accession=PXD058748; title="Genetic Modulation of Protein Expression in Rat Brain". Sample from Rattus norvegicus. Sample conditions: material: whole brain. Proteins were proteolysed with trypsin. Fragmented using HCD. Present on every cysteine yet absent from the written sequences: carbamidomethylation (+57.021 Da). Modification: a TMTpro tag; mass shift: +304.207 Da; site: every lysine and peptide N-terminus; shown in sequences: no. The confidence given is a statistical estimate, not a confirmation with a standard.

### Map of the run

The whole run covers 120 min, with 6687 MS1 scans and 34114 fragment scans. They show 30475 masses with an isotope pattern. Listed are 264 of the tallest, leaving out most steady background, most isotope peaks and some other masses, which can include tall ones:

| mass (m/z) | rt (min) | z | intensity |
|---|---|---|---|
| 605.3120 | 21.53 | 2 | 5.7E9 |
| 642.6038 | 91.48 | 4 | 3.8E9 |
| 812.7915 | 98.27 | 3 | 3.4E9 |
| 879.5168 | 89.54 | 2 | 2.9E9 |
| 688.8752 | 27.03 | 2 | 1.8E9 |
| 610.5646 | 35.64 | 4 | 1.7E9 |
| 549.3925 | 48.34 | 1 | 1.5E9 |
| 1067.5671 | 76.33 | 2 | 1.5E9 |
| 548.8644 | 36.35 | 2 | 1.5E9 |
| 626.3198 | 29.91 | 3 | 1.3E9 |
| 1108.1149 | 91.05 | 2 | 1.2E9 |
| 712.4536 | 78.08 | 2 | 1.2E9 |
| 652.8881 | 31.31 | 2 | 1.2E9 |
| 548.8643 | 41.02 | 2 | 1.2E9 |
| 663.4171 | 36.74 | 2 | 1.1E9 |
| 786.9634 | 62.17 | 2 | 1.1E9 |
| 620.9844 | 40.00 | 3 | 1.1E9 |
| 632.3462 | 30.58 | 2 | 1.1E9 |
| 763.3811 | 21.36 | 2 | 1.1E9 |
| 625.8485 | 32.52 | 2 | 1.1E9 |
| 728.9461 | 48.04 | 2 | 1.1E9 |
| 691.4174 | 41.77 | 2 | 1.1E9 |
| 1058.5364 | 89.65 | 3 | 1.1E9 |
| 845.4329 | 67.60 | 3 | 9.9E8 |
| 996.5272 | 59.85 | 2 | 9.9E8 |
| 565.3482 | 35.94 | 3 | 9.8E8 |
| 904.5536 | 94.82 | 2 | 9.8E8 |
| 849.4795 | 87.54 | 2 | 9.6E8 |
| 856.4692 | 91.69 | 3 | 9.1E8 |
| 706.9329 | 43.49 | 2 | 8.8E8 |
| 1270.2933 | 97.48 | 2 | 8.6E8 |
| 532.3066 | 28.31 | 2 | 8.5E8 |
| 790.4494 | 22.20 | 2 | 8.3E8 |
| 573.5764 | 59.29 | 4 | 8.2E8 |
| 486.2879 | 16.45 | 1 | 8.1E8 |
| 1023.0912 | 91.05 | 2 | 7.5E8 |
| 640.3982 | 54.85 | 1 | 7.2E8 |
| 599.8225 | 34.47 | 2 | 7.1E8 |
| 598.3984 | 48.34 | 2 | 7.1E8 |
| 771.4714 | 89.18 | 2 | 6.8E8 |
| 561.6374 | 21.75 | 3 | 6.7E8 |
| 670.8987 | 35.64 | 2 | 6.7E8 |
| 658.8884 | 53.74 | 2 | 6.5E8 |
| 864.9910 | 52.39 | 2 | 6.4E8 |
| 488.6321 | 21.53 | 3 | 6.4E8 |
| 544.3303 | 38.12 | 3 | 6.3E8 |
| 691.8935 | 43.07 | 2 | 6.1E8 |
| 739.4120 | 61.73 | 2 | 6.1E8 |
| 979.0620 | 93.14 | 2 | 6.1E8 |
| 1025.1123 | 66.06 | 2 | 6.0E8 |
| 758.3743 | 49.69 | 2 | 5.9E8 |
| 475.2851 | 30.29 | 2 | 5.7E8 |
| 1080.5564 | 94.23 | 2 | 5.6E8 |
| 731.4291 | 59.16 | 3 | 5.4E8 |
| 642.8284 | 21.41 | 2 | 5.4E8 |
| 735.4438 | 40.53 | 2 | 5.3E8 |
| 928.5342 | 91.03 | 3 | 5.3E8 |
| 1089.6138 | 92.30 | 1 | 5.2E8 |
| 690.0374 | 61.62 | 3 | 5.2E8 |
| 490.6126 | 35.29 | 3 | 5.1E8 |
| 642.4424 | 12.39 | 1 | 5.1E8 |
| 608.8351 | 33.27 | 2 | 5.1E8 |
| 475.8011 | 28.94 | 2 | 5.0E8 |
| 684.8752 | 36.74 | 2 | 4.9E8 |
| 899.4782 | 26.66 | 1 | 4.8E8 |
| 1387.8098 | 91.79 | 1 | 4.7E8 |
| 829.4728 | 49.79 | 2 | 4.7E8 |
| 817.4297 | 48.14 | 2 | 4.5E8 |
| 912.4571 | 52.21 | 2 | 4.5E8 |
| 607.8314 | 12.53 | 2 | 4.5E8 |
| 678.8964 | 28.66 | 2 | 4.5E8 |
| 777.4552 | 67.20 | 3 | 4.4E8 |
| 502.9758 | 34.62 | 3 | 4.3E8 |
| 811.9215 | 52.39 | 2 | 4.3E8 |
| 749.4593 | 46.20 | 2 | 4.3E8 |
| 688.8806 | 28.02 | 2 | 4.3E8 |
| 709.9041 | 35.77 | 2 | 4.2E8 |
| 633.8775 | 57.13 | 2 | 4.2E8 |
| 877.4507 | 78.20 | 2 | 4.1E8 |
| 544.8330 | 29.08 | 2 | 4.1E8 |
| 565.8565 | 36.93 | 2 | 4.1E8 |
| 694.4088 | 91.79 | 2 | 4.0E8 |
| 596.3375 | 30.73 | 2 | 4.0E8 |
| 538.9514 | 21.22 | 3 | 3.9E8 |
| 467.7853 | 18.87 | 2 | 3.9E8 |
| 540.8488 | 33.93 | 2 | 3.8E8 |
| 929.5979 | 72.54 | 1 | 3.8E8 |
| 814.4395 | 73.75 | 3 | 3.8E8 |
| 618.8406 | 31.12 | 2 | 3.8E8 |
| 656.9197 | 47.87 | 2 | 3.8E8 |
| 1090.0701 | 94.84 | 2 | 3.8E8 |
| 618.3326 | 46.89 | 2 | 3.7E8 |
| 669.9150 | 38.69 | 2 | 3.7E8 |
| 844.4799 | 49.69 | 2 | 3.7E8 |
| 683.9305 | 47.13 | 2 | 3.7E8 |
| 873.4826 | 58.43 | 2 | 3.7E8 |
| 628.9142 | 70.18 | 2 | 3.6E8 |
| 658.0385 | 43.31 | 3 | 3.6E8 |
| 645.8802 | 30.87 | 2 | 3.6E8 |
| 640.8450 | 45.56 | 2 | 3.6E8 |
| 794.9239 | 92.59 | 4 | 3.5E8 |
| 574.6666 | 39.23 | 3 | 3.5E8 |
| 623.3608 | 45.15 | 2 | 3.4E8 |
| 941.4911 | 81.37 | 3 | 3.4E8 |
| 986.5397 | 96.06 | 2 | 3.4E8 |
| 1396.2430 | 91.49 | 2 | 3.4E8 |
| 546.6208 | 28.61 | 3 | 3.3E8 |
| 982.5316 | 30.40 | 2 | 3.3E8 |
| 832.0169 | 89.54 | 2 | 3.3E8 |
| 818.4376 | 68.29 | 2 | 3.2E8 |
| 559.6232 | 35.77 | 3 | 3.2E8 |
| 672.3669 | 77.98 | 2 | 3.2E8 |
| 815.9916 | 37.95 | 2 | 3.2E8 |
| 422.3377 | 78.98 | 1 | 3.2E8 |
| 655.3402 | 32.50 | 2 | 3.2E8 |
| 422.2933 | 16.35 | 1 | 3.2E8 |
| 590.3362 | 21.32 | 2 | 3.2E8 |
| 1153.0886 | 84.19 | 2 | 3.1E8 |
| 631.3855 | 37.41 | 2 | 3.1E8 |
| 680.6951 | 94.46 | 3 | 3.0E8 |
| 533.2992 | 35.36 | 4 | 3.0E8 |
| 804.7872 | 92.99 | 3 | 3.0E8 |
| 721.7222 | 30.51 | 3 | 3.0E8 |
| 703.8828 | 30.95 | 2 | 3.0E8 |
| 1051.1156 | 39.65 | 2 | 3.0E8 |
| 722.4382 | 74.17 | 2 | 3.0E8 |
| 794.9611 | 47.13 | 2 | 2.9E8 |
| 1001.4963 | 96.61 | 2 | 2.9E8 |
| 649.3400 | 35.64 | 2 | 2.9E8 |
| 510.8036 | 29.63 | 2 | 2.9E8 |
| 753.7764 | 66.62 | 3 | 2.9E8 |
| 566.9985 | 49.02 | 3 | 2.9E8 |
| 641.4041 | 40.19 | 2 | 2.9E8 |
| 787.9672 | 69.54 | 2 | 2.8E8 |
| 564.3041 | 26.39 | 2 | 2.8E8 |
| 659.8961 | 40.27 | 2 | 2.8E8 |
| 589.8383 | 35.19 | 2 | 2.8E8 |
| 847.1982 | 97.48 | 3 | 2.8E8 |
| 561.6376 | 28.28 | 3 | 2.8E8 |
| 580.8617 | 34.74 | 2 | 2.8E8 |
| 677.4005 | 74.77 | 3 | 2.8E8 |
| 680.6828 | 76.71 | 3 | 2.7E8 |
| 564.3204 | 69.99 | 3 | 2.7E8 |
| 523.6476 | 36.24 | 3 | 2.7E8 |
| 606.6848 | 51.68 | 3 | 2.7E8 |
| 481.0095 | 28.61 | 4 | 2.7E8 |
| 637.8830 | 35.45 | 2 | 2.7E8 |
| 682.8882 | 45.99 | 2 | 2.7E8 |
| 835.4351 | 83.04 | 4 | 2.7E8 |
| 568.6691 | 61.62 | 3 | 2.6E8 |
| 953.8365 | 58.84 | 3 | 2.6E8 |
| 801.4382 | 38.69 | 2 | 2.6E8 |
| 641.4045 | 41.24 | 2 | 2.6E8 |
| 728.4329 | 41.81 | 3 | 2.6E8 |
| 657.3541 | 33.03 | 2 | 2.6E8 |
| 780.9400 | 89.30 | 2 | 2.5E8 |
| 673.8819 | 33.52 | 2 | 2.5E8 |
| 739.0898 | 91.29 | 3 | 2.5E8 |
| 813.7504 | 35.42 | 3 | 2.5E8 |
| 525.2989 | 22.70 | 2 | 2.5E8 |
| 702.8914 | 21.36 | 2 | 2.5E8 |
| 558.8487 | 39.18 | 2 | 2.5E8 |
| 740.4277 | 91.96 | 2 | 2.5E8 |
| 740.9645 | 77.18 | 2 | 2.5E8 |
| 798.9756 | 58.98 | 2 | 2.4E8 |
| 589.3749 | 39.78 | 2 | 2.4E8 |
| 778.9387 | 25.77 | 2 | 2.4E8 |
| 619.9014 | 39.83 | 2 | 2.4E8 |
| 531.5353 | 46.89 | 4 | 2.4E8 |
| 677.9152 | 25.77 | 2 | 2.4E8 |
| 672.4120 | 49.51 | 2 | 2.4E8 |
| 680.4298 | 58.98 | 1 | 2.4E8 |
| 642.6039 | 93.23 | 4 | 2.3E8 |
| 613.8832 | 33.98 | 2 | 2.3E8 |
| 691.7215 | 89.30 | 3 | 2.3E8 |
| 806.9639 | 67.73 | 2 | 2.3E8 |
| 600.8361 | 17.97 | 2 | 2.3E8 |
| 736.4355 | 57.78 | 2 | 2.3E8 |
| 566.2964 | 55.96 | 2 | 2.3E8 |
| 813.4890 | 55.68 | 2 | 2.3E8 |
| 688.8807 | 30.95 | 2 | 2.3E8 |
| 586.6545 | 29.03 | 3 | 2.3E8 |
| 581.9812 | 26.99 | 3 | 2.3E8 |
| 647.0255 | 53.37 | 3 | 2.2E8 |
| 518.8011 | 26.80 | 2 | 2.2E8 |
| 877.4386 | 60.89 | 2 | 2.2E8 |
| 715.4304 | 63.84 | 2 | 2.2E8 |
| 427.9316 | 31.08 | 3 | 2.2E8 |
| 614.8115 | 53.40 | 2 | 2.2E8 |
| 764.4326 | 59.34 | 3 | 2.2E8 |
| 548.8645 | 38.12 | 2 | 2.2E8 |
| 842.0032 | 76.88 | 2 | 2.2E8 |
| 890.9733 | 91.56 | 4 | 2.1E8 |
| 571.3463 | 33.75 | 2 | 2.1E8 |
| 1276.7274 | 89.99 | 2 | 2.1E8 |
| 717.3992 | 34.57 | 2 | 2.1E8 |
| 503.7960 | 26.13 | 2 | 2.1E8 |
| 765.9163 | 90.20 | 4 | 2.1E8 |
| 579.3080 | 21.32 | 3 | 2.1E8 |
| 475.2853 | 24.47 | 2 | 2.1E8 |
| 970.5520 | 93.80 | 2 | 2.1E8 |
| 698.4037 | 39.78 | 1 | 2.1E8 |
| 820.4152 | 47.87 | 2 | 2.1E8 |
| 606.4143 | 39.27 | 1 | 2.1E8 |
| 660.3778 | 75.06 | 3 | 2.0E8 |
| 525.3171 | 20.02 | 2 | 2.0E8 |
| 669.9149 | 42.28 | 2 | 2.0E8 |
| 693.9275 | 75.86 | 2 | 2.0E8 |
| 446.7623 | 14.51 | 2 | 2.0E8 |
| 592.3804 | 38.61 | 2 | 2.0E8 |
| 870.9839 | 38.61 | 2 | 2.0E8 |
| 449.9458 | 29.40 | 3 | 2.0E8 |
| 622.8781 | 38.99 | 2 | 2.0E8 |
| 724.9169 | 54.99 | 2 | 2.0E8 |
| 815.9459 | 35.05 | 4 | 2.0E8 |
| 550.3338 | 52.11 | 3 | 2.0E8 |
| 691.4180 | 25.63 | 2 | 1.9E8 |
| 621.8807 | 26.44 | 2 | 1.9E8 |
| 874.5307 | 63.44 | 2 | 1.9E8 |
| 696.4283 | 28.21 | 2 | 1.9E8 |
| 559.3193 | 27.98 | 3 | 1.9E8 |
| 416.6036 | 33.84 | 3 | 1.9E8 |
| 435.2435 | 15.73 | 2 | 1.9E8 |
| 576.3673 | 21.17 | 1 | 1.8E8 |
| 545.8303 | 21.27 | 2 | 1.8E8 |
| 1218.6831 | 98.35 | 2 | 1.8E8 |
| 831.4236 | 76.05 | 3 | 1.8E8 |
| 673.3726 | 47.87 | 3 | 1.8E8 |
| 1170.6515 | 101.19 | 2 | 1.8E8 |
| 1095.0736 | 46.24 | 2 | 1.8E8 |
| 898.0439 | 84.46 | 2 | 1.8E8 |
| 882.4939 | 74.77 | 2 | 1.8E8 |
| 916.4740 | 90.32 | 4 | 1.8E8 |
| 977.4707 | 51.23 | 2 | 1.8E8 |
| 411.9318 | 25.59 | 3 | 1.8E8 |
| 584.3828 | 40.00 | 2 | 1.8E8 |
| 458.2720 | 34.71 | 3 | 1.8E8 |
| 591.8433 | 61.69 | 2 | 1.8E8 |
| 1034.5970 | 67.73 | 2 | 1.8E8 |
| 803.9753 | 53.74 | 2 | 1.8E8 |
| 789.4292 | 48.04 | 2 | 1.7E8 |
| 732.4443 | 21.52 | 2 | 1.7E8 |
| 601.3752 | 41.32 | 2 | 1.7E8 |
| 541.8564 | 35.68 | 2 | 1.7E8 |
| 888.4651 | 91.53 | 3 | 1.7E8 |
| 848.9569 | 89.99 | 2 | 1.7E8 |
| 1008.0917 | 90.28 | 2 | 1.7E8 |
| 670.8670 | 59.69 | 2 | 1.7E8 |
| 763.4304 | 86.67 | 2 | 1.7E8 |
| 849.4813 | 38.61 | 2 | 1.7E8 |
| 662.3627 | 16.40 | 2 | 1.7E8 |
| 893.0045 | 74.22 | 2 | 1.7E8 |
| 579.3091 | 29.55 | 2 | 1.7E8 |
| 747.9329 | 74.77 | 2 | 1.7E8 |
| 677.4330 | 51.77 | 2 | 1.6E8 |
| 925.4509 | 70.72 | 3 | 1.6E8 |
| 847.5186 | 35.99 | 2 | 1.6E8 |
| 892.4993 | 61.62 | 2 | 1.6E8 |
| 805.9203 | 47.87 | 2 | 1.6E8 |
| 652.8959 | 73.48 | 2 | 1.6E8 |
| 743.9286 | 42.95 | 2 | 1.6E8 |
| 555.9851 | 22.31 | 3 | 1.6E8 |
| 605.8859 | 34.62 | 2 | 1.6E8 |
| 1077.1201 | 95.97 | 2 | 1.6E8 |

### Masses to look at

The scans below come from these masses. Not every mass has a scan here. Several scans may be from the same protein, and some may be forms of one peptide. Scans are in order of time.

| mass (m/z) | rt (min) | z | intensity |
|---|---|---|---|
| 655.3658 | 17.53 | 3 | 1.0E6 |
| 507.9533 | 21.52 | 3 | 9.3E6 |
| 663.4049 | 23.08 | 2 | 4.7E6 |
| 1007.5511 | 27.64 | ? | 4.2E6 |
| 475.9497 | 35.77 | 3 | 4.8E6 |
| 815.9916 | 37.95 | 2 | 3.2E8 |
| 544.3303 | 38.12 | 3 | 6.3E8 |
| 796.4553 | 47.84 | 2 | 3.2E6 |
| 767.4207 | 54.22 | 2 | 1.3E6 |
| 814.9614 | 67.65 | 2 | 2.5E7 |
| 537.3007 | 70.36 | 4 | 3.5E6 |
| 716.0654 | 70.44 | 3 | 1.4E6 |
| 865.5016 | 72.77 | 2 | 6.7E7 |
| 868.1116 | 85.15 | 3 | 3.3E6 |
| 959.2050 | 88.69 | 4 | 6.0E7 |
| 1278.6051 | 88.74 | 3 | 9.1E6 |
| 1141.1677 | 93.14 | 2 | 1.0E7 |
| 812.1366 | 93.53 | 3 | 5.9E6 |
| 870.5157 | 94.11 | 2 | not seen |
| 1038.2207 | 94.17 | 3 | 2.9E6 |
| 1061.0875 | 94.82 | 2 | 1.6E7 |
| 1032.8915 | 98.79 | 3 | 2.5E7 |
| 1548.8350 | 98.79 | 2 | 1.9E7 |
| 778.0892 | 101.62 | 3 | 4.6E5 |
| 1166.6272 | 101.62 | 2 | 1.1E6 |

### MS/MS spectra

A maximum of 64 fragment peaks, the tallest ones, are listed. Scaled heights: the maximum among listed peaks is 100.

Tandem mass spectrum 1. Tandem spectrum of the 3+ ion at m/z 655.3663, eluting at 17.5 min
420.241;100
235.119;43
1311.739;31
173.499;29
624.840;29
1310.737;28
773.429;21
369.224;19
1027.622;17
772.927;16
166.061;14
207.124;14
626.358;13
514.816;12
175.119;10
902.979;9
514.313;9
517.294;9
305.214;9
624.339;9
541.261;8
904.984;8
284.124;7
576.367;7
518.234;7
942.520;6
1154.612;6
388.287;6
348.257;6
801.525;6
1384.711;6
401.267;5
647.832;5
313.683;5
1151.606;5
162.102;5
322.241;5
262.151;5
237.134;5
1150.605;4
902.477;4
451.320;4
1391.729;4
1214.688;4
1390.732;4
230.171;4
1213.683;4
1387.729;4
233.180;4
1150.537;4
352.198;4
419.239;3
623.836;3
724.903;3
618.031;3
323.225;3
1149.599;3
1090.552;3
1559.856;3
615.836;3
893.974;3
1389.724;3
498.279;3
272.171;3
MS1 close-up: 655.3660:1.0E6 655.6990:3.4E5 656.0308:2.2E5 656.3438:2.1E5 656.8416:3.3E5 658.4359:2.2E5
Plausible peptides:
1. DPHPGEPEKPPR [99%]
Assignments: [(175.12, "y1"), (272.17, "y2"), (284.12, "int(PGE)"), (305.21, "whole tag"), (352.20, "y3-NH3"), (369.22, "y3"), (401.27, "y4++"), (420.24, "b1"), (514.31, "y6++"), (514.82, "y6++ 13C"), (517.29, "b2"), (518.23, "int(PHPGE)"), (626.36, "a3"), (772.93, "y11++"), (773.43, "y11++ 13C"), (801.53, "y4"), (942.52, "int(PGEPEK)"), (1027.62, "y6"), (1213.68, "y8"), (1214.69, "y8 13C"), (1310.74, "y9"), (1311.74, "y9 13C")]

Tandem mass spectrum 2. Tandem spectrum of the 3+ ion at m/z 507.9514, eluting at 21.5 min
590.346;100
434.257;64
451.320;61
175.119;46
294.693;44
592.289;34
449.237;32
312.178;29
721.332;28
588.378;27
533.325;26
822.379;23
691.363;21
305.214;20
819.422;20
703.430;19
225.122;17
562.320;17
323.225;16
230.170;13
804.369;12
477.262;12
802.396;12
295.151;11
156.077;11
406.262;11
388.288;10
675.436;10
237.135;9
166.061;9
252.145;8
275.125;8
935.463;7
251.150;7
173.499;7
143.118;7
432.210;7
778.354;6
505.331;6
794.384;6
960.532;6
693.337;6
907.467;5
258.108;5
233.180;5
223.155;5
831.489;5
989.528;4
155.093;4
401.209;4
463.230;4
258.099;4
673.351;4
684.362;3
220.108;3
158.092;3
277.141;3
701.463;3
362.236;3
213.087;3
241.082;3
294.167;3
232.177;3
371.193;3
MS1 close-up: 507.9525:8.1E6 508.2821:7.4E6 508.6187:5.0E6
Plausible peptides:
1. EVGIQEIHHR [99%]
Assignments: [(158.09, "y1-NH3"), (175.12, "y1"), (223.16, "int(IH-CO)"), (225.12, "y3++"), (251.15, "int(IH)"), (258.11, "int(QE)"), (275.13, "int(HH)"), (294.17, "y2-H2O"), (295.15, "y2-NH3"), (305.21, "whole tag"), (312.18, "y2"), (371.19, "int(IQE)"), (401.21, "y6-H2O++"), (406.26, "a1"), (432.21, "y3-NH3"), (434.26, "b1"), (449.24, "y3"), (505.33, "a2"), (533.33, "b2"), (562.32, "y4"), (590.35, "b3"), (673.35, "y5-H2O"), (675.44, "a4"), (691.36, "y5"), (703.43, "b4"), (802.40, "y6-NH3"), (819.42, "y6"), (831.49, "b5"), (960.53, "b6"), (989.53, "y8")]
Another precursor seems to contribute: GDDETLHK, charge 3, m/z 508.28; its peaks: y1 451.32, b2 477.26, y2 588.38, b3 592.29, y3 701.46, b4 721.33, b5 822.38, b6 935.46

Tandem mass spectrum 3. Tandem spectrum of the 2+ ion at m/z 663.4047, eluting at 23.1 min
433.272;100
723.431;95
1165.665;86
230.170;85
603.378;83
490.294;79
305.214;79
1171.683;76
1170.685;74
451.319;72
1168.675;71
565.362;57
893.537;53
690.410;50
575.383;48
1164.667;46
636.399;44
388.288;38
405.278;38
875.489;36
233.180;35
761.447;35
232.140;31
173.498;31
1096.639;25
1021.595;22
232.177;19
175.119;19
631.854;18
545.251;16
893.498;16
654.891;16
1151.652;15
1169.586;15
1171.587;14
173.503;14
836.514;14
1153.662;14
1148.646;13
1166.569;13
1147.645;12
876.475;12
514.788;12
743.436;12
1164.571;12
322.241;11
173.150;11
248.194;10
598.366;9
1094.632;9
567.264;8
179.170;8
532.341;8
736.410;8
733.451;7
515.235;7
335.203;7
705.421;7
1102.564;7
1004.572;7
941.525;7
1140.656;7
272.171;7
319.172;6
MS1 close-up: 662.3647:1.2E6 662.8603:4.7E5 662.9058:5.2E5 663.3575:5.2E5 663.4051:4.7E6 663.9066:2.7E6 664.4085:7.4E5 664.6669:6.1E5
Plausible peptides:
1. QVASANK [99%]
Assignments: [(305.21, "whole tag"), (405.28, "a1"), (433.27, "b1"), (451.32, "y1"), (532.34, "b2"), (565.36, "y2"), (575.38, "a3"), (603.38, "b3"), (636.40, "y3"), (654.89, "precursor-NH3++"), (690.41, "b4"), (705.42, "y4-H2O"), (723.43, "y4"), (733.45, "a5"), (743.44, "b5-H2O"), (761.45, "b5"), (875.49, "b6"), (893.54, "y6")]

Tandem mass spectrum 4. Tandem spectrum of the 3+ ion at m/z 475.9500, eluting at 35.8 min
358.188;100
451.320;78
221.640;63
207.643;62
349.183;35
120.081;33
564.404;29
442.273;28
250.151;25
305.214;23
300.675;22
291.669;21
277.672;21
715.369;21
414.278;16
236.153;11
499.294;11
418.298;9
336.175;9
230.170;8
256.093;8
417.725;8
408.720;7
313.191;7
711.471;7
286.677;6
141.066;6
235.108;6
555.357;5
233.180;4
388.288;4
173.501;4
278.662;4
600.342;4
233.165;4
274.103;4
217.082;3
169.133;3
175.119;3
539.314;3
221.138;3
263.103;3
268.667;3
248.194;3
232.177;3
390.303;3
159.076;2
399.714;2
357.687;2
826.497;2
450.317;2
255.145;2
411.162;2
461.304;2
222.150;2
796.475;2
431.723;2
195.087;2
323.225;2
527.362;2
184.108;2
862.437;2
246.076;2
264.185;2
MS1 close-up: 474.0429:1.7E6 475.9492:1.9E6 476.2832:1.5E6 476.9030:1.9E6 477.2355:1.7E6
Plausible peptides:
1. HGTDFLK [98%]
Assignments: [(120.08, "imm. F"), (141.07, "int(GT-H2O)"), (159.08, "int(GT)"), (217.08, "int(TD)"), (221.64, "b1++"), (235.11, "int(DF-CO)"), (250.15, "b2++"), (256.09, "int(GTD-H2O)"), (263.10, "int(DF)"), (274.10, "int(GTD)"), (291.67, "b3-H2O++"), (300.68, "b3++"), (305.21, "whole tag"), (349.18, "b4-H2O++"), (358.19, "b4++"), (414.28, "a1"), (431.72, "b5++"), (442.27, "b1"), (451.32, "y1"), (499.29, "b2"), (564.40, "y2"), (600.34, "b3"), (711.47, "y3"), (715.37, "b4"), (826.50, "y4"), (862.44, "b5")]

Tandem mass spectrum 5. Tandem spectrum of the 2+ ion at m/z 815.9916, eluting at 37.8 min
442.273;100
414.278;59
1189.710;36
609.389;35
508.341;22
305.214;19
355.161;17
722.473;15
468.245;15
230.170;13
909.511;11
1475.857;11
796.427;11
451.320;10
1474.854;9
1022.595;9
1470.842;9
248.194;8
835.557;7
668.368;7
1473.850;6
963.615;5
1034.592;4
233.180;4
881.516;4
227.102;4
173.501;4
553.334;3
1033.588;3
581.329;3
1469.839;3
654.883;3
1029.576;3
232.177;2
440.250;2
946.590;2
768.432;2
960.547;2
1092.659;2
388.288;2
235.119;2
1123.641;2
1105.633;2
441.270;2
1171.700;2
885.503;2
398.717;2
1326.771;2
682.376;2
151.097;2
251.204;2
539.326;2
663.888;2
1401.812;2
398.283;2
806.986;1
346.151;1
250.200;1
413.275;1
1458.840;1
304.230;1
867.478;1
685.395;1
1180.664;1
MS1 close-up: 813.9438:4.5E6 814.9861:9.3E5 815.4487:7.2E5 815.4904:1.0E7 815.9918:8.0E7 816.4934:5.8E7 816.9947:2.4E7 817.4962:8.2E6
Plausible peptides:
1. HPQELLASK [70%]
2. HPEQLLASK [25%]
Assignments, taking the likeliest candidate: [(305.21, "whole tag"), (355.16, "int(PQE)"), (398.72, "b4++"), (414.28, "a1"), (442.27, "b1"), (451.32, "y1"), (468.25, "int(PQEL)"), (539.33, "b2"), (581.33, "int(PQELL)"), (609.39, "y3"), (722.47, "y4"), (768.43, "a4"), (796.43, "b4"), (806.99, "precursor-H2O++"), (835.56, "y5"), (881.52, "a5"), (909.51, "b5"), (946.59, "y6-H2O"), (1022.60, "b6"), (1092.66, "y7"), (1171.70, "y8-H2O"), (1180.66, "b8"), (1189.71, "y8")]

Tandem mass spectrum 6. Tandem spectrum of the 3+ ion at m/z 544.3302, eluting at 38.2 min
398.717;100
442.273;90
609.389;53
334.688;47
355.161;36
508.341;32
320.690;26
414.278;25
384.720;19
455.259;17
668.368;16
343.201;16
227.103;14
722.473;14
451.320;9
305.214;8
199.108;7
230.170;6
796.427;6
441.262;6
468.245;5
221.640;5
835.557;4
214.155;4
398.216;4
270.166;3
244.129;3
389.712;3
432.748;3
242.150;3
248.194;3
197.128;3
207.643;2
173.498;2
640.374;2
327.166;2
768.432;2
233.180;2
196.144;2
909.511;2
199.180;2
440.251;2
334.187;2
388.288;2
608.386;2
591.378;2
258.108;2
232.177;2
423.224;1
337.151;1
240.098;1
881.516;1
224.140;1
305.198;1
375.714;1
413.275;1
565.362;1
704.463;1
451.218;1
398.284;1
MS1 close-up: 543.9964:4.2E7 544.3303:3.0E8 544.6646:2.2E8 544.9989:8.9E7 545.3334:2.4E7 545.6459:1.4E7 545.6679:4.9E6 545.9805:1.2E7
Plausible peptides:
1. HPQELLASK [90%]
2. HPEQLLASK [5%]
Assignments, taking the likeliest candidate: [(221.64, "b1++"), (240.10, "int(QE-H2O)"), (258.11, "int(QE)"), (270.17, "b2++"), (305.20, "y3++"), (305.21, "whole tag"), (337.15, "int(PQE-H2O)"), (355.16, "int(PQE)"), (389.71, "b4-H2O++"), (398.72, "b4++"), (414.28, "a1"), (442.27, "b1"), (451.32, "y1"), (455.26, "b5++"), (468.25, "int(PQEL)"), (591.38, "y3-H2O"), (609.39, "y3"), (704.46, "y4-H2O"), (722.47, "y4"), (768.43, "a4"), (796.43, "b4"), (835.56, "y5"), (881.52, "a5"), (909.51, "b5")]

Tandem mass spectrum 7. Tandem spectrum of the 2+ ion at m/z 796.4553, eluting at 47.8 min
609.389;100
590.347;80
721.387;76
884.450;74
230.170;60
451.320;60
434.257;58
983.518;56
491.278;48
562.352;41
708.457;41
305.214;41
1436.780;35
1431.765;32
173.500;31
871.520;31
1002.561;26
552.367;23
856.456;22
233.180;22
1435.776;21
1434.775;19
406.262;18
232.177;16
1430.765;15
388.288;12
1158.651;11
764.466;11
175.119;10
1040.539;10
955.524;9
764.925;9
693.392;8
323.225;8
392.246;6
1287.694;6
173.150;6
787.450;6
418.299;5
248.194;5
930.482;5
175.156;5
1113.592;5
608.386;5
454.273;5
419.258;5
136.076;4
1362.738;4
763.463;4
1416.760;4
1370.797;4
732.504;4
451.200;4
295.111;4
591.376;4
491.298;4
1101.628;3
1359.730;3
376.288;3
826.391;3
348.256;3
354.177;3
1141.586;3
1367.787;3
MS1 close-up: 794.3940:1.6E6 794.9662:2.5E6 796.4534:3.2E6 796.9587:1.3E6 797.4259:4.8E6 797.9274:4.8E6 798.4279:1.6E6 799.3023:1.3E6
Plausible peptides:
1. EGVMYVGTK [99%]
Assignments: [(136.08, "imm. Y"), (295.11, "int(MY)"), (305.21, "whole tag"), (406.26, "a1"), (434.26, "b1"), (451.20, "int(GVMY)"), (451.32, "y1"), (491.28, "b2"), (552.37, "y2"), (562.35, "a3"), (590.35, "b3"), (591.38, "y3-H2O"), (609.39, "y3"), (693.39, "a4"), (708.46, "y4"), (721.39, "b4"), (787.45, "precursor-H2O++"), (856.46, "a5"), (871.52, "y5"), (884.45, "b5"), (955.52, "a6"), (983.52, "b6"), (1002.56, "y6"), (1040.54, "b7"), (1101.63, "y7"), (1113.59, "a8"), (1141.59, "b8"), (1158.65, "y8")]

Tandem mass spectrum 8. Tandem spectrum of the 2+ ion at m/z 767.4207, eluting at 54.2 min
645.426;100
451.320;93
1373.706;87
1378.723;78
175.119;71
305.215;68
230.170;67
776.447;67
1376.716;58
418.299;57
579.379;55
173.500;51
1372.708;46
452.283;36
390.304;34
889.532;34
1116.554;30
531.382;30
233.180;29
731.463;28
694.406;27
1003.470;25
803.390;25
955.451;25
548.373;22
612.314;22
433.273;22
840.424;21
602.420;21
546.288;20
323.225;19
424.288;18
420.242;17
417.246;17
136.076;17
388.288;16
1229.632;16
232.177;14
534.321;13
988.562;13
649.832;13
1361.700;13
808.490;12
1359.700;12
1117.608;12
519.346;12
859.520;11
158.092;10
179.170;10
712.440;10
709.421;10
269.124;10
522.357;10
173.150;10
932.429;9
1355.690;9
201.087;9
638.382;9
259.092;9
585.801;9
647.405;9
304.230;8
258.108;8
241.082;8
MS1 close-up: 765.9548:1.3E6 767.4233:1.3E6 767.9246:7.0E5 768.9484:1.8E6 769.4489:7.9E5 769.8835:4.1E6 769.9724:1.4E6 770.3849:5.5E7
Plausible peptides:
1. LLAEQEELER [90%]
Assignments: [(158.09, "y1-NH3"), (175.12, "y1"), (305.22, "whole tag"), (390.30, "a1"), (417.25, "y3"), (418.30, "b1"), (531.38, "b2"), (546.29, "y4"), (602.42, "b3"), (731.46, "b4"), (803.39, "y6"), (859.52, "b5"), (932.43, "y7"), (988.56, "b6"), (1003.47, "y8"), (1116.55, "y9"), (1117.61, "b7")]

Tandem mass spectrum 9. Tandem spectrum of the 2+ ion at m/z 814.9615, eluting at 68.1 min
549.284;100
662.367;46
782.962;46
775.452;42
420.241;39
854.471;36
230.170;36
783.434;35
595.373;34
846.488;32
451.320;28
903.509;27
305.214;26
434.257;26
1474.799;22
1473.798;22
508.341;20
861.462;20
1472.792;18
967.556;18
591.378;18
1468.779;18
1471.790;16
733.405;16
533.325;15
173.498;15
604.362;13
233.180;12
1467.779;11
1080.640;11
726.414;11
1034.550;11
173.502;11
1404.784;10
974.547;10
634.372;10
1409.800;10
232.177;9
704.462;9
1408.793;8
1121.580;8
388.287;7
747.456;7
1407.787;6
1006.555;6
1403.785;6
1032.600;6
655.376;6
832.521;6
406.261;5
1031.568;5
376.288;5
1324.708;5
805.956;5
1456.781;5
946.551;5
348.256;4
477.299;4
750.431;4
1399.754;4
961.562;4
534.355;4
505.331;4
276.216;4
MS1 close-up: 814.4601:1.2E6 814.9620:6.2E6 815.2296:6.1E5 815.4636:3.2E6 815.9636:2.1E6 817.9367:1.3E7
Plausible peptides:
1. EDILAGMSGK [99%]
Assignments: [(305.21, "whole tag"), (406.26, "a1"), (434.26, "b1"), (451.32, "y1"), (508.34, "y2"), (549.28, "b2"), (595.37, "y3"), (634.37, "a3"), (662.37, "b3"), (726.41, "y4"), (747.46, "a4"), (775.45, "b4"), (783.43, "y5"), (805.96, "precursor-H2O++"), (846.49, "b5"), (854.47, "y6"), (903.51, "b6"), (967.56, "y7"), (1006.56, "a7"), (1034.55, "b7"), (1080.64, "y8"), (1121.58, "b8")]
Another precursor seems to contribute: DIAEQLGM[+15.9949]K, charge 2, m/z 814.96; its peaks: b2 533.33, b3 604.36, y3 655.38, b4 733.41, b5 861.46, b6 974.55, b7 1031.57

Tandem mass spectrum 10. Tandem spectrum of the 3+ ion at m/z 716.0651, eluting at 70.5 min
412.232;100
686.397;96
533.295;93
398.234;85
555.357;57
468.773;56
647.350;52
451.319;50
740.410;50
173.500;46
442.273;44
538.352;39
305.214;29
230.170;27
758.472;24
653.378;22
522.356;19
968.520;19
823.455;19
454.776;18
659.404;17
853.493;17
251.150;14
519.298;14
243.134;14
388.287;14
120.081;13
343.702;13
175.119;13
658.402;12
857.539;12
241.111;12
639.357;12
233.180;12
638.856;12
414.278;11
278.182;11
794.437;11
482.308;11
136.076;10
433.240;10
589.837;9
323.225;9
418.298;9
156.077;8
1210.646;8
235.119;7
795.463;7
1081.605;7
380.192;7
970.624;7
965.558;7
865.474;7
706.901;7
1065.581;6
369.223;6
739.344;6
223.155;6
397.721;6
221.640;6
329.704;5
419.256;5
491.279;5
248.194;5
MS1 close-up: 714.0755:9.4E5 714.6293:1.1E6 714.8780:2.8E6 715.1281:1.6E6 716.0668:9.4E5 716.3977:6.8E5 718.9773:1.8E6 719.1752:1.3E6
Plausible peptides:
1. HLMHLELDISDSK [99%]
Assignments: [(221.64, "b1++"), (223.16, "int(HL-CO)"), (243.13, "int(LE)"), (251.15, "int(HL)"), (278.18, "b2++"), (305.21, "whole tag"), (343.70, "b3++"), (380.19, "int(HLE)"), (412.23, "b4++"), (414.28, "a1"), (442.27, "b1"), (451.32, "y1"), (468.77, "b5++"), (533.30, "b6++"), (538.35, "y2"), (555.36, "b2"), (589.84, "b7++"), (647.35, "b8++"), (653.38, "y3"), (658.40, "a3"), (686.40, "b3"), (740.41, "y4"), (795.46, "a4"), (823.46, "b4"), (853.49, "y5"), (968.52, "y6"), (1065.58, "b6"), (1081.61, "y7"), (1210.65, "y8")]

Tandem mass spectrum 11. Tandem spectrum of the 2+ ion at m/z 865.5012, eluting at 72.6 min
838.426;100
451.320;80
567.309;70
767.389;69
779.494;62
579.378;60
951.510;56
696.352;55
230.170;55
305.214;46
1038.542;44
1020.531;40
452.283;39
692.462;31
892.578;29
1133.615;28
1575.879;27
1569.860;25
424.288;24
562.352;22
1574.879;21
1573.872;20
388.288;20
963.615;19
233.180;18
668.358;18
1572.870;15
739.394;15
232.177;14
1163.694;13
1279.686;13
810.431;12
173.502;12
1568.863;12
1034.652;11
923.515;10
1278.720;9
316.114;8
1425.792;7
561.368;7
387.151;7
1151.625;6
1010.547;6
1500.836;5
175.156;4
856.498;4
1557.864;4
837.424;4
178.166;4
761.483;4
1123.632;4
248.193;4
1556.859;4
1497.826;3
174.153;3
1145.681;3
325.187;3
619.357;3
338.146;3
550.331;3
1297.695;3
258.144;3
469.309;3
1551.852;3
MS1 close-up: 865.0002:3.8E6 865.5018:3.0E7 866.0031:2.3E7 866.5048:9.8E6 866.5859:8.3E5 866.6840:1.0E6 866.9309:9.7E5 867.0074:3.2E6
Plausible peptides:
1. FDEAALSIQK [99%]
Assignments: [(305.21, "whole tag"), (316.11, "int(DEA)"), (387.15, "int(DEAA)"), (424.29, "a1"), (451.32, "y1"), (452.28, "b1"), (561.37, "y2-H2O"), (562.35, "y2-NH3"), (567.31, "b2"), (579.38, "y2"), (668.36, "a3"), (692.46, "y3"), (696.35, "b3"), (739.39, "a4"), (761.48, "y4-H2O"), (767.39, "b4"), (779.49, "y4"), (810.43, "a5"), (838.43, "b5"), (856.50, "precursor-H2O++"), (892.58, "y5"), (923.52, "a6"), (951.51, "b6"), (963.62, "y6"), (1010.55, "a7"), (1020.53, "b7-H2O"), (1034.65, "y7"), (1038.54, "b7"), (1123.63, "a8"), (1133.62, "b8-H2O"), (1145.68, "y8-H2O"), (1151.63, "b8"), (1163.69, "y8"), (1278.72, "y9"), (1279.69, "b9")]

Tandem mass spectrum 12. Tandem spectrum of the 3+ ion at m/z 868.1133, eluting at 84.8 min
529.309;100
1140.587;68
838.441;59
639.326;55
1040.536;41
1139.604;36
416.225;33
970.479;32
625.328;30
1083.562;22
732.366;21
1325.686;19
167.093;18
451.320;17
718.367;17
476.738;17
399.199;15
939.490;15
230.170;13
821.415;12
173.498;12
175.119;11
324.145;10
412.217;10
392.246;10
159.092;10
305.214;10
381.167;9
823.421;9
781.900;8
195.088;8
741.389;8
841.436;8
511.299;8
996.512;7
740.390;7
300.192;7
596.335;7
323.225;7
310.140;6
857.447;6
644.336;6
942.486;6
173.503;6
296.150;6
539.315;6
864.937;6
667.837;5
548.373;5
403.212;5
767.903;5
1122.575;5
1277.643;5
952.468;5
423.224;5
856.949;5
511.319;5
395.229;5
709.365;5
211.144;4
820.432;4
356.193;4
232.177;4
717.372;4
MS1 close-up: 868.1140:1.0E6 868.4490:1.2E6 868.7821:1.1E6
Plausible peptides:
1. SFGSGTELGHWVTTPPDIPGSR [99%]
Assignments: [(159.09, "imm. W"), (167.09, "int(GH-CO)"), (175.12, "y1"), (195.09, "int(GH)"), (211.14, "int(IP)"), (296.15, "int(HW-CO)"), (305.21, "whole tag"), (310.14, "int(PPD)"), (324.15, "int(HW)"), (381.17, "int(GHW)"), (392.25, "b1"), (399.20, "y4-NH3"), (416.23, "y4"), (423.22, "int(PPDI)"), (511.30, "y5-H2O"), (511.32, "a2"), (529.31, "y5"), (539.32, "b2"), (596.34, "b3"), (639.33, "b10++"), (644.34, "y6"), (732.37, "b11++"), (740.39, "b5"), (741.39, "y7"), (781.90, "b12++"), (820.43, "y8-H2O"), (821.42, "y8-NH3"), (823.42, "b6-H2O"), (838.44, "y8"), (841.44, "b6"), (939.49, "y9"), (942.49, "a7"), (952.47, "b7-H2O"), (970.48, "b7"), (1040.54, "y10"), (1083.56, "b8"), (1122.58, "b9-H2O"), (1139.60, "y11"), (1140.59, "b9"), (1277.64, "b10"), (1325.69, "y12")]

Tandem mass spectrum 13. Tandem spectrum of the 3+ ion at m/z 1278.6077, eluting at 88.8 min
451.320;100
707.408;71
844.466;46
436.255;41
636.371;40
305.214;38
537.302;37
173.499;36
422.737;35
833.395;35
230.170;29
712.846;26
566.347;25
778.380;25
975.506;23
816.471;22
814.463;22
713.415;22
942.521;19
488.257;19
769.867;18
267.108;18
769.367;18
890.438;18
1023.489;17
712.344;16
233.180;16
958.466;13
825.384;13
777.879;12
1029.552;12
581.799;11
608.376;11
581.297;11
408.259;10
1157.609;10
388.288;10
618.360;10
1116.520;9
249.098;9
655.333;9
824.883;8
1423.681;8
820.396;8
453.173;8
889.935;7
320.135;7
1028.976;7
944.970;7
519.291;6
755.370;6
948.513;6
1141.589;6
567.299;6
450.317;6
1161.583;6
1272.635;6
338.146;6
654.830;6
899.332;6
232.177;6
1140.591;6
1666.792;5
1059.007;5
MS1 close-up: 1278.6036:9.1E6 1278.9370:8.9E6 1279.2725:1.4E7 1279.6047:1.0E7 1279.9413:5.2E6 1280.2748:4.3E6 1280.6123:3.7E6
Plausible peptides:
1. MTVAHMWFDNQIHEADTTEDQSGATFDK [99%]
Assignments: [(249.10, "int(HE-H2O)"), (267.11, "int(HE)"), (305.21, "whole tag"), (320.14, "int(HEA-H2O)"), (338.15, "int(HEA)"), (408.26, "a1"), (422.74, "b5++"), (436.26, "b1"), (451.32, "y1"), (453.17, "int(HEAD)"), (488.26, "b6++"), (519.29, "b2-H2O"), (537.30, "b2"), (566.35, "y2"), (581.30, "b7++"), (581.80, "b7++ 13C"), (608.38, "a3"), (618.36, "b3-H2O"), (636.37, "b3"), (654.83, "b8++"), (655.33, "b8++ 13C"), (707.41, "b4"), (712.34, "b9++"), (712.85, "b9++ 13C"), (713.42, "y3"), (769.37, "b10++"), (769.87, "b10++ 13C"), (814.46, "y4"), (816.47, "a5"), (824.88, "b11-NH3++"), (825.38, "b11-NH3++ 13C"), (833.40, "b11++"), (844.47, "b5"), (889.94, "b12++"), (942.52, "y6"), (958.47, "b13++"), (975.51, "b6"), (1029.55, "y7"), (1140.59, "y8-NH3"), (1141.59, "y8-NH3 13C"), (1157.61, "y8"), (1161.58, "b7"), (1272.64, "y9"), (1423.68, "b9")]

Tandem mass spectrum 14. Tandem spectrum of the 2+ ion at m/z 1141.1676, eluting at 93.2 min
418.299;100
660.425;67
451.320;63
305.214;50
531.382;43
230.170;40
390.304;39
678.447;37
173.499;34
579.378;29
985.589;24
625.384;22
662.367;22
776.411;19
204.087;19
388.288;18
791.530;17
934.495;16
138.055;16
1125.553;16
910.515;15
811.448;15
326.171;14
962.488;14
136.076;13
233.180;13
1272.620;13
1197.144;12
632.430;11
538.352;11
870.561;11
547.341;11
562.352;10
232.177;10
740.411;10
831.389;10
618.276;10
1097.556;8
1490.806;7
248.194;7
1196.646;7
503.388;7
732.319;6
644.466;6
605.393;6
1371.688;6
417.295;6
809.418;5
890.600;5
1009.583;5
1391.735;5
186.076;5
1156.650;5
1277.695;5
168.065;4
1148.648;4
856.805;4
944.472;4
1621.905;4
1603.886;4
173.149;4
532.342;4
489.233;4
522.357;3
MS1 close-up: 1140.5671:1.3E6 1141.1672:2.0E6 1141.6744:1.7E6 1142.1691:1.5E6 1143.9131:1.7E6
Plausible peptides:
1. LIEPLDYENVIVQK [99%]
Assignments: [(136.08, "imm. Y"), (305.21, "whole tag"), (326.17, "int(PLD)"), (390.30, "a1"), (418.30, "b1"), (451.32, "y1"), (489.23, "int(PLDY)"), (503.39, "a2"), (531.38, "b2"), (562.35, "y2-NH3"), (579.38, "y2"), (618.28, "int(PLDYE)"), (632.43, "a3"), (660.43, "b3"), (678.45, "y3"), (732.32, "int(PLDYEN)"), (791.53, "y4"), (870.56, "b5"), (890.60, "y5"), (985.59, "b6"), (1148.65, "b7"), (1277.70, "b8"), (1391.74, "b9"), (1490.81, "b10"), (1603.89, "b11"), (1621.91, "y11")]
Another precursor seems to contribute: IEDNWYFVVADSSK, charge 2, m/z 1141.10; its peaks: y2 538.35, b2 547.34, y3 625.38, b3 662.37, y4 740.41, b4 776.41, y5 811.45, y6 910.52, b5 962.49, y7 1009.58, b6 1125.55, y8 1156.65, b7 1272.62, b8 1371.69

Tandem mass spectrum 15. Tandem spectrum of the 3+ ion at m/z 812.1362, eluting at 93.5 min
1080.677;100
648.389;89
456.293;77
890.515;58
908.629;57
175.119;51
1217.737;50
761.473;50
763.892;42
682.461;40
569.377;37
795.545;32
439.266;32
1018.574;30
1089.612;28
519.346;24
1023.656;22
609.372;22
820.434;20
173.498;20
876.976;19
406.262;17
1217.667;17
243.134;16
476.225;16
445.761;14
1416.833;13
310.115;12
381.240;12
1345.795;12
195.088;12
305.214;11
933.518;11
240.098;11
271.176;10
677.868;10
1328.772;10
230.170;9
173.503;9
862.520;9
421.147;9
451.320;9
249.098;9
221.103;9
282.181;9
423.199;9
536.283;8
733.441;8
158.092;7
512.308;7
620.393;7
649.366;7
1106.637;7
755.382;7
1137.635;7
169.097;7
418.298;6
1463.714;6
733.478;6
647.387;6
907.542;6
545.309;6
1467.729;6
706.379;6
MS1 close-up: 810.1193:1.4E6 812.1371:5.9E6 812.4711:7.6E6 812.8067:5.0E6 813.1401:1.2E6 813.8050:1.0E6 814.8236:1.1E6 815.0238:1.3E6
Plausible peptides:
1. TLELEQAQHGDLLLLPALR [99%]
Assignments: [(158.09, "y1-NH3"), (169.10, "int(PA)"), (175.12, "y1"), (195.09, "int(HG)"), (243.13, "int(LE)"), (271.18, "y2-NH3"), (282.18, "int(LPA)"), (305.21, "whole tag"), (310.12, "int(HGD)"), (406.26, "b1"), (423.20, "int(HGDL)"), (439.27, "y4-NH3"), (456.29, "y4"), (519.35, "b2"), (569.38, "y5"), (609.37, "y11++"), (620.39, "a3"), (648.39, "b3"), (677.87, "b9++"), (682.46, "y6"), (706.38, "b10++"), (733.48, "a4"), (755.38, "b11-NH3++"), (761.47, "b4"), (763.89, "b11++"), (795.55, "y7"), (820.43, "b12++"), (862.52, "a5"), (876.98, "b13++"), (890.52, "b5"), (908.63, "y8"), (933.52, "b14++"), (1018.57, "b6"), (1023.66, "y9"), (1080.68, "y10"), (1089.61, "b7"), (1217.67, "b8"), (1217.74, "y11"), (1328.77, "y12-NH3"), (1345.80, "y12"), (1416.83, "y13")]

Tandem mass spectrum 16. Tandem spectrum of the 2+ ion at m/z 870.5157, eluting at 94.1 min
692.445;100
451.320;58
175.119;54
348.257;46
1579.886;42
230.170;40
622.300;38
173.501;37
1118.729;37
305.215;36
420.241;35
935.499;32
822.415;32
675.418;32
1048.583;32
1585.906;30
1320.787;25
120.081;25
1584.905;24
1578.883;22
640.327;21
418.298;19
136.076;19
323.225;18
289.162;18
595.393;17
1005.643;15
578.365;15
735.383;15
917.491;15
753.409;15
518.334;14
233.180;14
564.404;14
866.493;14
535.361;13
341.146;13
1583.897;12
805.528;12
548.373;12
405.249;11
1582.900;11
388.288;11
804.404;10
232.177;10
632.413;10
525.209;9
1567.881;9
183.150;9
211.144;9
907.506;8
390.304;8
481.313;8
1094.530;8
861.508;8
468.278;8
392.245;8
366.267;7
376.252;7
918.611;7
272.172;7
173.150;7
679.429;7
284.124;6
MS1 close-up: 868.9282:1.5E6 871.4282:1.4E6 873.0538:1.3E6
Plausible peptides:
1. DSDLSLLPPPLLR [99%]
Assignments: [(175.12, "y1"), (183.15, "int(LP-CO)"), (211.14, "int(LP)"), (305.22, "whole tag"), (392.25, "a1"), (405.25, "int(LPPP)"), (420.24, "b1"), (481.31, "y4-NH3"), (518.33, "int(PPPLL)"), (578.37, "y5-NH3"), (595.39, "y5"), (622.30, "b3"), (675.42, "y6-NH3"), (692.45, "y6"), (735.38, "b4"), (804.40, "b5-H2O"), (805.53, "y7"), (822.42, "b5"), (861.51, "precursor-H2O++"), (907.51, "a6"), (917.49, "b6-H2O"), (918.61, "y8"), (935.50, "b6"), (1005.64, "y9"), (1048.58, "b7"), (1118.73, "y10"), (1320.79, "y12")]

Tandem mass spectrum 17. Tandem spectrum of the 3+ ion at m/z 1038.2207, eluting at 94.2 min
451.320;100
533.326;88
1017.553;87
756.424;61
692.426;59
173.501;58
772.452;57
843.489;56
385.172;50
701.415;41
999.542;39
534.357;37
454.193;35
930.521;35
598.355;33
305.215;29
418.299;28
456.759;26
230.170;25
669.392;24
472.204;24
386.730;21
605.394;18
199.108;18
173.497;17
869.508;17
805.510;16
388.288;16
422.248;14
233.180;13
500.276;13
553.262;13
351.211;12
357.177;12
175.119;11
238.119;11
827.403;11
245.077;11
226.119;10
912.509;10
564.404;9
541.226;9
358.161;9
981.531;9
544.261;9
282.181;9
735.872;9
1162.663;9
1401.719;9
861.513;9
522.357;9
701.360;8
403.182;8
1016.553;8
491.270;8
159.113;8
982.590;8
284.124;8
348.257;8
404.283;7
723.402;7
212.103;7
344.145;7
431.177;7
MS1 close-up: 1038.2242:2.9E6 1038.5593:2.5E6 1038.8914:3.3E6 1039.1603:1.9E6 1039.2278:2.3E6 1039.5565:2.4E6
Plausible peptides:
1. LDPAAASSPTGESVISVDELISAM[+15.9949]K [99%]
Assignments: [(199.11, "int(PT)"), (245.08, "int(DE)"), (284.12, "int(DPA)"), (305.22, "whole tag"), (344.15, "int(VDE)"), (358.16, "int(DEL)"), (385.17, "int(PTGE)"), (418.30, "b1"), (431.18, "int(SVDE)"), (451.32, "y1"), (472.20, "int(PTGES)"), (533.33, "b2"), (534.36, "y2-CH4SO"), (598.36, "y2"), (605.39, "y3-CH4SO"), (669.39, "y3"), (692.43, "y4-CH4SO"), (701.42, "b4"), (756.42, "y4"), (772.45, "b5"), (805.51, "y5-CH4SO"), (843.49, "b6"), (869.51, "y5"), (912.51, "b7-H2O"), (930.52, "b7"), (982.59, "y6"), (999.54, "b8-H2O"), (1017.55, "b8"), (1162.66, "y8-CH4SO"), (1401.72, "b12")]

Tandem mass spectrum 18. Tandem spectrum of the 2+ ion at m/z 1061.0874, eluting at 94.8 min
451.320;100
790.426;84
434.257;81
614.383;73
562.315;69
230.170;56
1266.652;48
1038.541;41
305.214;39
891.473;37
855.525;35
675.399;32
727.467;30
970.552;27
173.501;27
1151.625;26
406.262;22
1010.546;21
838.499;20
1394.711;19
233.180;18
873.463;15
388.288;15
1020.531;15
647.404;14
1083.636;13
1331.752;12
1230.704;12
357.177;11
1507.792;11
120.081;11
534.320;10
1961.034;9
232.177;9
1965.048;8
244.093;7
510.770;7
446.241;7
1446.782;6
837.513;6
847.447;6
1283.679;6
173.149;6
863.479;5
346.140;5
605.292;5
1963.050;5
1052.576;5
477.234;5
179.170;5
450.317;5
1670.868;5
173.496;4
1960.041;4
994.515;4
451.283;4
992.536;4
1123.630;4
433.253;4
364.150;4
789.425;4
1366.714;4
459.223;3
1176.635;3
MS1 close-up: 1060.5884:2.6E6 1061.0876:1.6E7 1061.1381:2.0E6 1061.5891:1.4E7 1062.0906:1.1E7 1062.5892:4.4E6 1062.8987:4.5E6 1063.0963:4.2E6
Plausible peptides:
1. EQLDTFIDQLYK [99%]
Assignments: [(120.08, "imm. F"), (244.09, "int(DQ)"), (305.21, "whole tag"), (346.14, "int(DTF-H2O)"), (357.18, "int(QLD)"), (364.15, "int(DTF)"), (406.26, "a1"), (434.26, "b1"), (451.32, "y1"), (477.23, "int(LDTF)"), (534.32, "a2"), (562.32, "b2"), (614.38, "y2"), (647.40, "a3"), (675.40, "b3"), (727.47, "y3"), (790.43, "b4"), (837.51, "y4-H2O"), (838.50, "y4-NH3"), (855.53, "y4"), (863.48, "a5"), (873.46, "b5-H2O"), (891.47, "b5"), (970.55, "y5"), (1010.55, "a6"), (1020.53, "b6-H2O"), (1038.54, "b6"), (1052.58, "precursor-NH3++"), (1083.64, "y6"), (1123.63, "a7"), (1151.63, "b7"), (1230.70, "y7"), (1266.65, "b8"), (1331.75, "y8"), (1366.71, "a9"), (1394.71, "b9"), (1446.78, "y9"), (1507.79, "b10"), (1670.87, "b11")]

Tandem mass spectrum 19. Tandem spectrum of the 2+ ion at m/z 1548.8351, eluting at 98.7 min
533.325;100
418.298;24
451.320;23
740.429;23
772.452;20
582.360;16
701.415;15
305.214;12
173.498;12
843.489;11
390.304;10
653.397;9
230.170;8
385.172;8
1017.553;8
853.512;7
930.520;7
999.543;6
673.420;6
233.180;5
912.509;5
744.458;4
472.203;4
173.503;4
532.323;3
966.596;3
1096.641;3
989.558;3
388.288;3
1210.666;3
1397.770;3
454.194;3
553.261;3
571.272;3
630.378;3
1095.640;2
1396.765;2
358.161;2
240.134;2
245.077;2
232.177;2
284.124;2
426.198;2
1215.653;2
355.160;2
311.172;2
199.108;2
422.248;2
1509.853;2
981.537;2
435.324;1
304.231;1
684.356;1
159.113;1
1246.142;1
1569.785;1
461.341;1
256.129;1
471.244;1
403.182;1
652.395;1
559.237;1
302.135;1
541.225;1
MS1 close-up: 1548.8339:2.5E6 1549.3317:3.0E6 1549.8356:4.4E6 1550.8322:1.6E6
Against scan 17, this peptide measures about 15.98 Da lighter. The peaks in common include that scan's b1, b2, b4, b5, b6, b7, b8 and y1. Moved by the same mass: scan 17's y2 to 582.36, y3 to 653.40, y4 to 740.43, y5 to 853.51, y6 to 966.60.
Plausible peptides:
1. LDPAAASSPTGESVISVDELISAMK [99%]
Assignments: [(199.11, "int(PT)"), (240.13, "int(PAA)"), (245.08, "int(DE)"), (256.13, "int(PTG)"), (284.12, "int(DPA)"), (302.14, "int(SVD)"), (305.21, "whole tag"), (311.17, "int(PAAA)"), (355.16, "int(DPAA)"), (358.16, "int(DEL)"), (385.17, "int(PTGE)"), (390.30, "a1"), (418.30, "b1"), (451.32, "y1"), (471.24, "int(DELI)"), (472.20, "int(PTGES)"), (533.33, "b2"), (571.27, "int(PTGESV)"), (582.36, "y2"), (630.38, "b3"), (653.40, "y3"), (673.42, "a4"), (701.42, "b4"), (740.43, "y4"), (744.46, "a5"), (772.45, "b5"), (843.49, "b6"), (853.51, "y5"), (912.51, "b7-H2O"), (930.52, "b7"), (966.60, "y6"), (989.56, "a8"), (999.54, "b8-H2O"), (1017.55, "b8"), (1095.64, "y7"), (1096.64, "y7 13C"), (1210.67, "y8"), (1215.65, "b10"), (1396.77, "y10"), (1397.77, "y10 13C"), (1509.85, "y11")]

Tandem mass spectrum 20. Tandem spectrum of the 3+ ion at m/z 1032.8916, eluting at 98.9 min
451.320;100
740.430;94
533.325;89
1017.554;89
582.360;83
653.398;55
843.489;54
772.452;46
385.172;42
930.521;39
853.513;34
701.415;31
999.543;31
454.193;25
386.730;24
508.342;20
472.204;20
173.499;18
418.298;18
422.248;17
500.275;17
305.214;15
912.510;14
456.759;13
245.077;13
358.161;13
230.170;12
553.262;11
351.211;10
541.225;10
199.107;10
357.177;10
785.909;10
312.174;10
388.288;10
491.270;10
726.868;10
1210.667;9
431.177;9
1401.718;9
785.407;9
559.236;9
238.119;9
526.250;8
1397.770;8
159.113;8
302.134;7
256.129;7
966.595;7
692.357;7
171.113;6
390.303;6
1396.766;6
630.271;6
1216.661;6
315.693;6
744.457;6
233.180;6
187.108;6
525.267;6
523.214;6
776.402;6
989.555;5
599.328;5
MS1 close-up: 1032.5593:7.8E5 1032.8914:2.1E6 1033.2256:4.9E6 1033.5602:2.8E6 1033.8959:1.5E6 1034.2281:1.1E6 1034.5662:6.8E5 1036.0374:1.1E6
The same neutral mass as scan 19, at another charge and at about the same time. The peaks in common include that scan's y1, y2, y3, y4, y5, y6, y8 and y10.
Plausible peptides:
1. LDPAAASSPTGESVISVDELISAMK [99%]
Assignments: [(159.11, "int(SV-CO)"), (171.11, "int(PT-CO)"), (187.11, "int(SV)"), (199.11, "int(PT)"), (238.12, "int(PTG-H2O)"), (245.08, "int(DE)"), (256.13, "int(PTG)"), (302.13, "int(SVD)"), (305.21, "whole tag"), (358.16, "int(DEL)"), (385.17, "int(PTGE)"), (390.30, "a1"), (418.30, "b1"), (431.18, "int(SVDE)"), (451.32, "y1"), (472.20, "int(PTGES)"), (533.33, "b2"), (582.36, "y2"), (653.40, "y3"), (701.42, "b4"), (740.43, "y4"), (744.46, "a5"), (772.45, "b5"), (843.49, "b6"), (853.51, "y5"), (912.51, "b7-H2O"), (930.52, "b7"), (966.60, "y6"), (989.56, "a8"), (999.54, "b8-H2O"), (1017.55, "b8"), (1210.67, "y8"), (1396.77, "y10"), (1397.77, "y10 13C"), (1401.72, "b12")]

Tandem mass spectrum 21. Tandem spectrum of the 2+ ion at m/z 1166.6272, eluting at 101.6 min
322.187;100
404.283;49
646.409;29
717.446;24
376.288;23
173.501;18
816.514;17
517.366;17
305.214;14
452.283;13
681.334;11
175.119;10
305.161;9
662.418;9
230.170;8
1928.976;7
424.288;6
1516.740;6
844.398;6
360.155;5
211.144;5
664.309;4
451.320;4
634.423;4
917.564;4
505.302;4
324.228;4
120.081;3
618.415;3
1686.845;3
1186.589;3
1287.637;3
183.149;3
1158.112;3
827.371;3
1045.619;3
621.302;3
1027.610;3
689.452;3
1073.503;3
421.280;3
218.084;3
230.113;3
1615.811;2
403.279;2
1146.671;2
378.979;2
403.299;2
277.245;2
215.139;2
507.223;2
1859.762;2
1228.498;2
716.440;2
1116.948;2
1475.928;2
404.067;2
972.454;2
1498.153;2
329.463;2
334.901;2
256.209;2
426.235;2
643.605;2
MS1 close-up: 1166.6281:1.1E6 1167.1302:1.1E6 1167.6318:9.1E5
Plausible peptides:
1. VLEAVTQTLTQYPFDFR [99%]
Assignments: [(120.08, "imm. F"), (175.12, "y1"), (215.14, "int(TL)"), (230.11, "int(TQ)"), (305.16, "y2-NH3"), (305.21, "whole tag"), (322.19, "y2"), (360.16, "int(PFD)"), (376.29, "a1"), (404.28, "b1"), (507.22, "int(PFDF)"), (517.37, "b2"), (618.42, "a3"), (646.41, "b3"), (664.31, "y5-NH3"), (681.33, "y5"), (689.45, "a4"), (717.45, "b4"), (816.51, "b5"), (827.37, "y6-NH3"), (844.40, "y6"), (917.56, "b6"), (972.45, "y7"), (1027.61, "b7-H2O"), (1045.62, "b7"), (1073.50, "y8"), (1146.67, "b8"), (1158.11, "precursor-NH3++"), (1186.59, "y9"), (1287.64, "y10"), (1516.74, "y12"), (1615.81, "y13"), (1686.85, "y14"), (1928.98, "y16")]

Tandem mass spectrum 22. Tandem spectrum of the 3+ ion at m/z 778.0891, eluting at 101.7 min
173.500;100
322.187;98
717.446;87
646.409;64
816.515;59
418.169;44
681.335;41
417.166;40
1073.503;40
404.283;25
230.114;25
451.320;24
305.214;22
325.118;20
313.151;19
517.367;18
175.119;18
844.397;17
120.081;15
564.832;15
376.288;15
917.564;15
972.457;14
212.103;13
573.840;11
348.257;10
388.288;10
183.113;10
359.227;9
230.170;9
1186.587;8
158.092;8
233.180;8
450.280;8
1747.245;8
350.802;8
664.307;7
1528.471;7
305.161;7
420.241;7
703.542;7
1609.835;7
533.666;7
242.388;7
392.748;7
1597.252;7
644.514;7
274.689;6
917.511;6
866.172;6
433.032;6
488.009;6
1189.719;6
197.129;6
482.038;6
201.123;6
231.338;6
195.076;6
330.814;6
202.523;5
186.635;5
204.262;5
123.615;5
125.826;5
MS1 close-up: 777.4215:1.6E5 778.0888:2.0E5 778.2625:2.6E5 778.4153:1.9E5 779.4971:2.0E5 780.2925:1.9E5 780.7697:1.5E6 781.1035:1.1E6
The same neutral mass as scan 21, at another charge and at about the same time. Shared peaks include scan 21's b6, y1, y2, y5, y6, y7, y8 and y9.
Plausible peptides:
1. VLEAVTQTLTQYPFDFR [99%]
Assignments: [(120.08, "imm. F"), (158.09, "y1-NH3"), (175.12, "y1"), (183.11, "int(VT-H2O)"), (201.12, "int(VT)"), (212.10, "int(TQ-H2O)"), (230.11, "int(TQ)"), (305.16, "y2-NH3"), (305.21, "whole tag"), (322.19, "y2"), (376.29, "a1"), (404.28, "b1"), (517.37, "b2"), (646.41, "b3"), (664.31, "y5-NH3"), (681.34, "y5"), (717.45, "b4"), (816.52, "b5"), (844.40, "y6"), (917.56, "b6"), (972.46, "y7"), (1073.50, "y8"), (1186.59, "y9")]

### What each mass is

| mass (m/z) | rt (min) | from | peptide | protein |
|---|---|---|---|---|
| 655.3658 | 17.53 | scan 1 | DPHPGEPEKPPR | Myef2 |
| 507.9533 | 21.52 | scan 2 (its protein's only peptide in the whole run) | EVGIQEIHHR | Elp3 (rests on one peptide) |
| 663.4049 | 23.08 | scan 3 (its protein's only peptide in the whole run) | QVASANK | Ndufaf1 (rests on one peptide) |
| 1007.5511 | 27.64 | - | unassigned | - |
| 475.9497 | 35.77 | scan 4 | HGTDFLK | Pld1 |
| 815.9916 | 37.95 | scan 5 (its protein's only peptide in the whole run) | HPQELLASK (uncertain) | Ces2j, if the peptide is right (rests on one peptide) |
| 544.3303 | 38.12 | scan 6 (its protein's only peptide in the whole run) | HPQELLASK | Ces2j (rests on one peptide) |
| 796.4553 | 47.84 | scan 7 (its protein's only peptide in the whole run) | EGVMYVGTK | Sncg (rests on one peptide) |
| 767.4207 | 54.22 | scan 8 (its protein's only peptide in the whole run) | LLAEQEELER | Swap70 (rests on one peptide) |
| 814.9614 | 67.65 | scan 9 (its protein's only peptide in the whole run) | EDILAGMSGK | Top2b (rests on one peptide) |
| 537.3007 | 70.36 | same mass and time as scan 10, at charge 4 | HLMHLELDISDSK | Por |
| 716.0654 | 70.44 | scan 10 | HLMHLELDISDSK | Por |
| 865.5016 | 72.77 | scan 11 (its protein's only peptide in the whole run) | FDEAALSIQK | Napg (rests on one peptide) |
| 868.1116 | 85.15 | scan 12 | SFGSGTELGHWVTTPPDIPGSR | Slc25a46 |
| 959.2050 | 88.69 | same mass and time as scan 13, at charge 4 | MTVAHMWFDNQIHEADTTEDQSGATFDK | Atp1a2 |
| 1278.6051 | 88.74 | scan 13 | MTVAHMWFDNQIHEADTTEDQSGATFDK | Atp1a2 |
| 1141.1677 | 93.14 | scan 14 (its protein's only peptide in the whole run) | LIEPLDYENVIVQK | Dock9 (rests on one peptide) |
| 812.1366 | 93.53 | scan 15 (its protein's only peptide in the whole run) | TLELEQAQHGDLLLLPALR | B3galt6 (rests on one peptide) |
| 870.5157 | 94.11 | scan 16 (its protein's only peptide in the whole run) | DSDLSLLPPPLLR | Tac3 (rests on one peptide) |
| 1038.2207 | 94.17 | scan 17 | LDPAAASSPTGESVISVDELISAM[+15.9949]K | Letm1 |
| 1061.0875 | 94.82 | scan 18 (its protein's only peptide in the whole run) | EQLDTFIDQLYK | Smyd5 (rests on one peptide) |
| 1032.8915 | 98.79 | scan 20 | LDPAAASSPTGESVISVDELISAMK | Letm1 |
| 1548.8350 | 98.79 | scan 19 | LDPAAASSPTGESVISVDELISAMK | Letm1 |
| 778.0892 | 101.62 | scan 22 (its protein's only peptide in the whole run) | VLEAVTQTLTQYPFDFR | Entpd2 (rests on one peptide) |
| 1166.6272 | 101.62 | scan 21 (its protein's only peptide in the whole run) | VLEAVTQTLTQYPFDFR | Entpd2 (rests on one peptide) |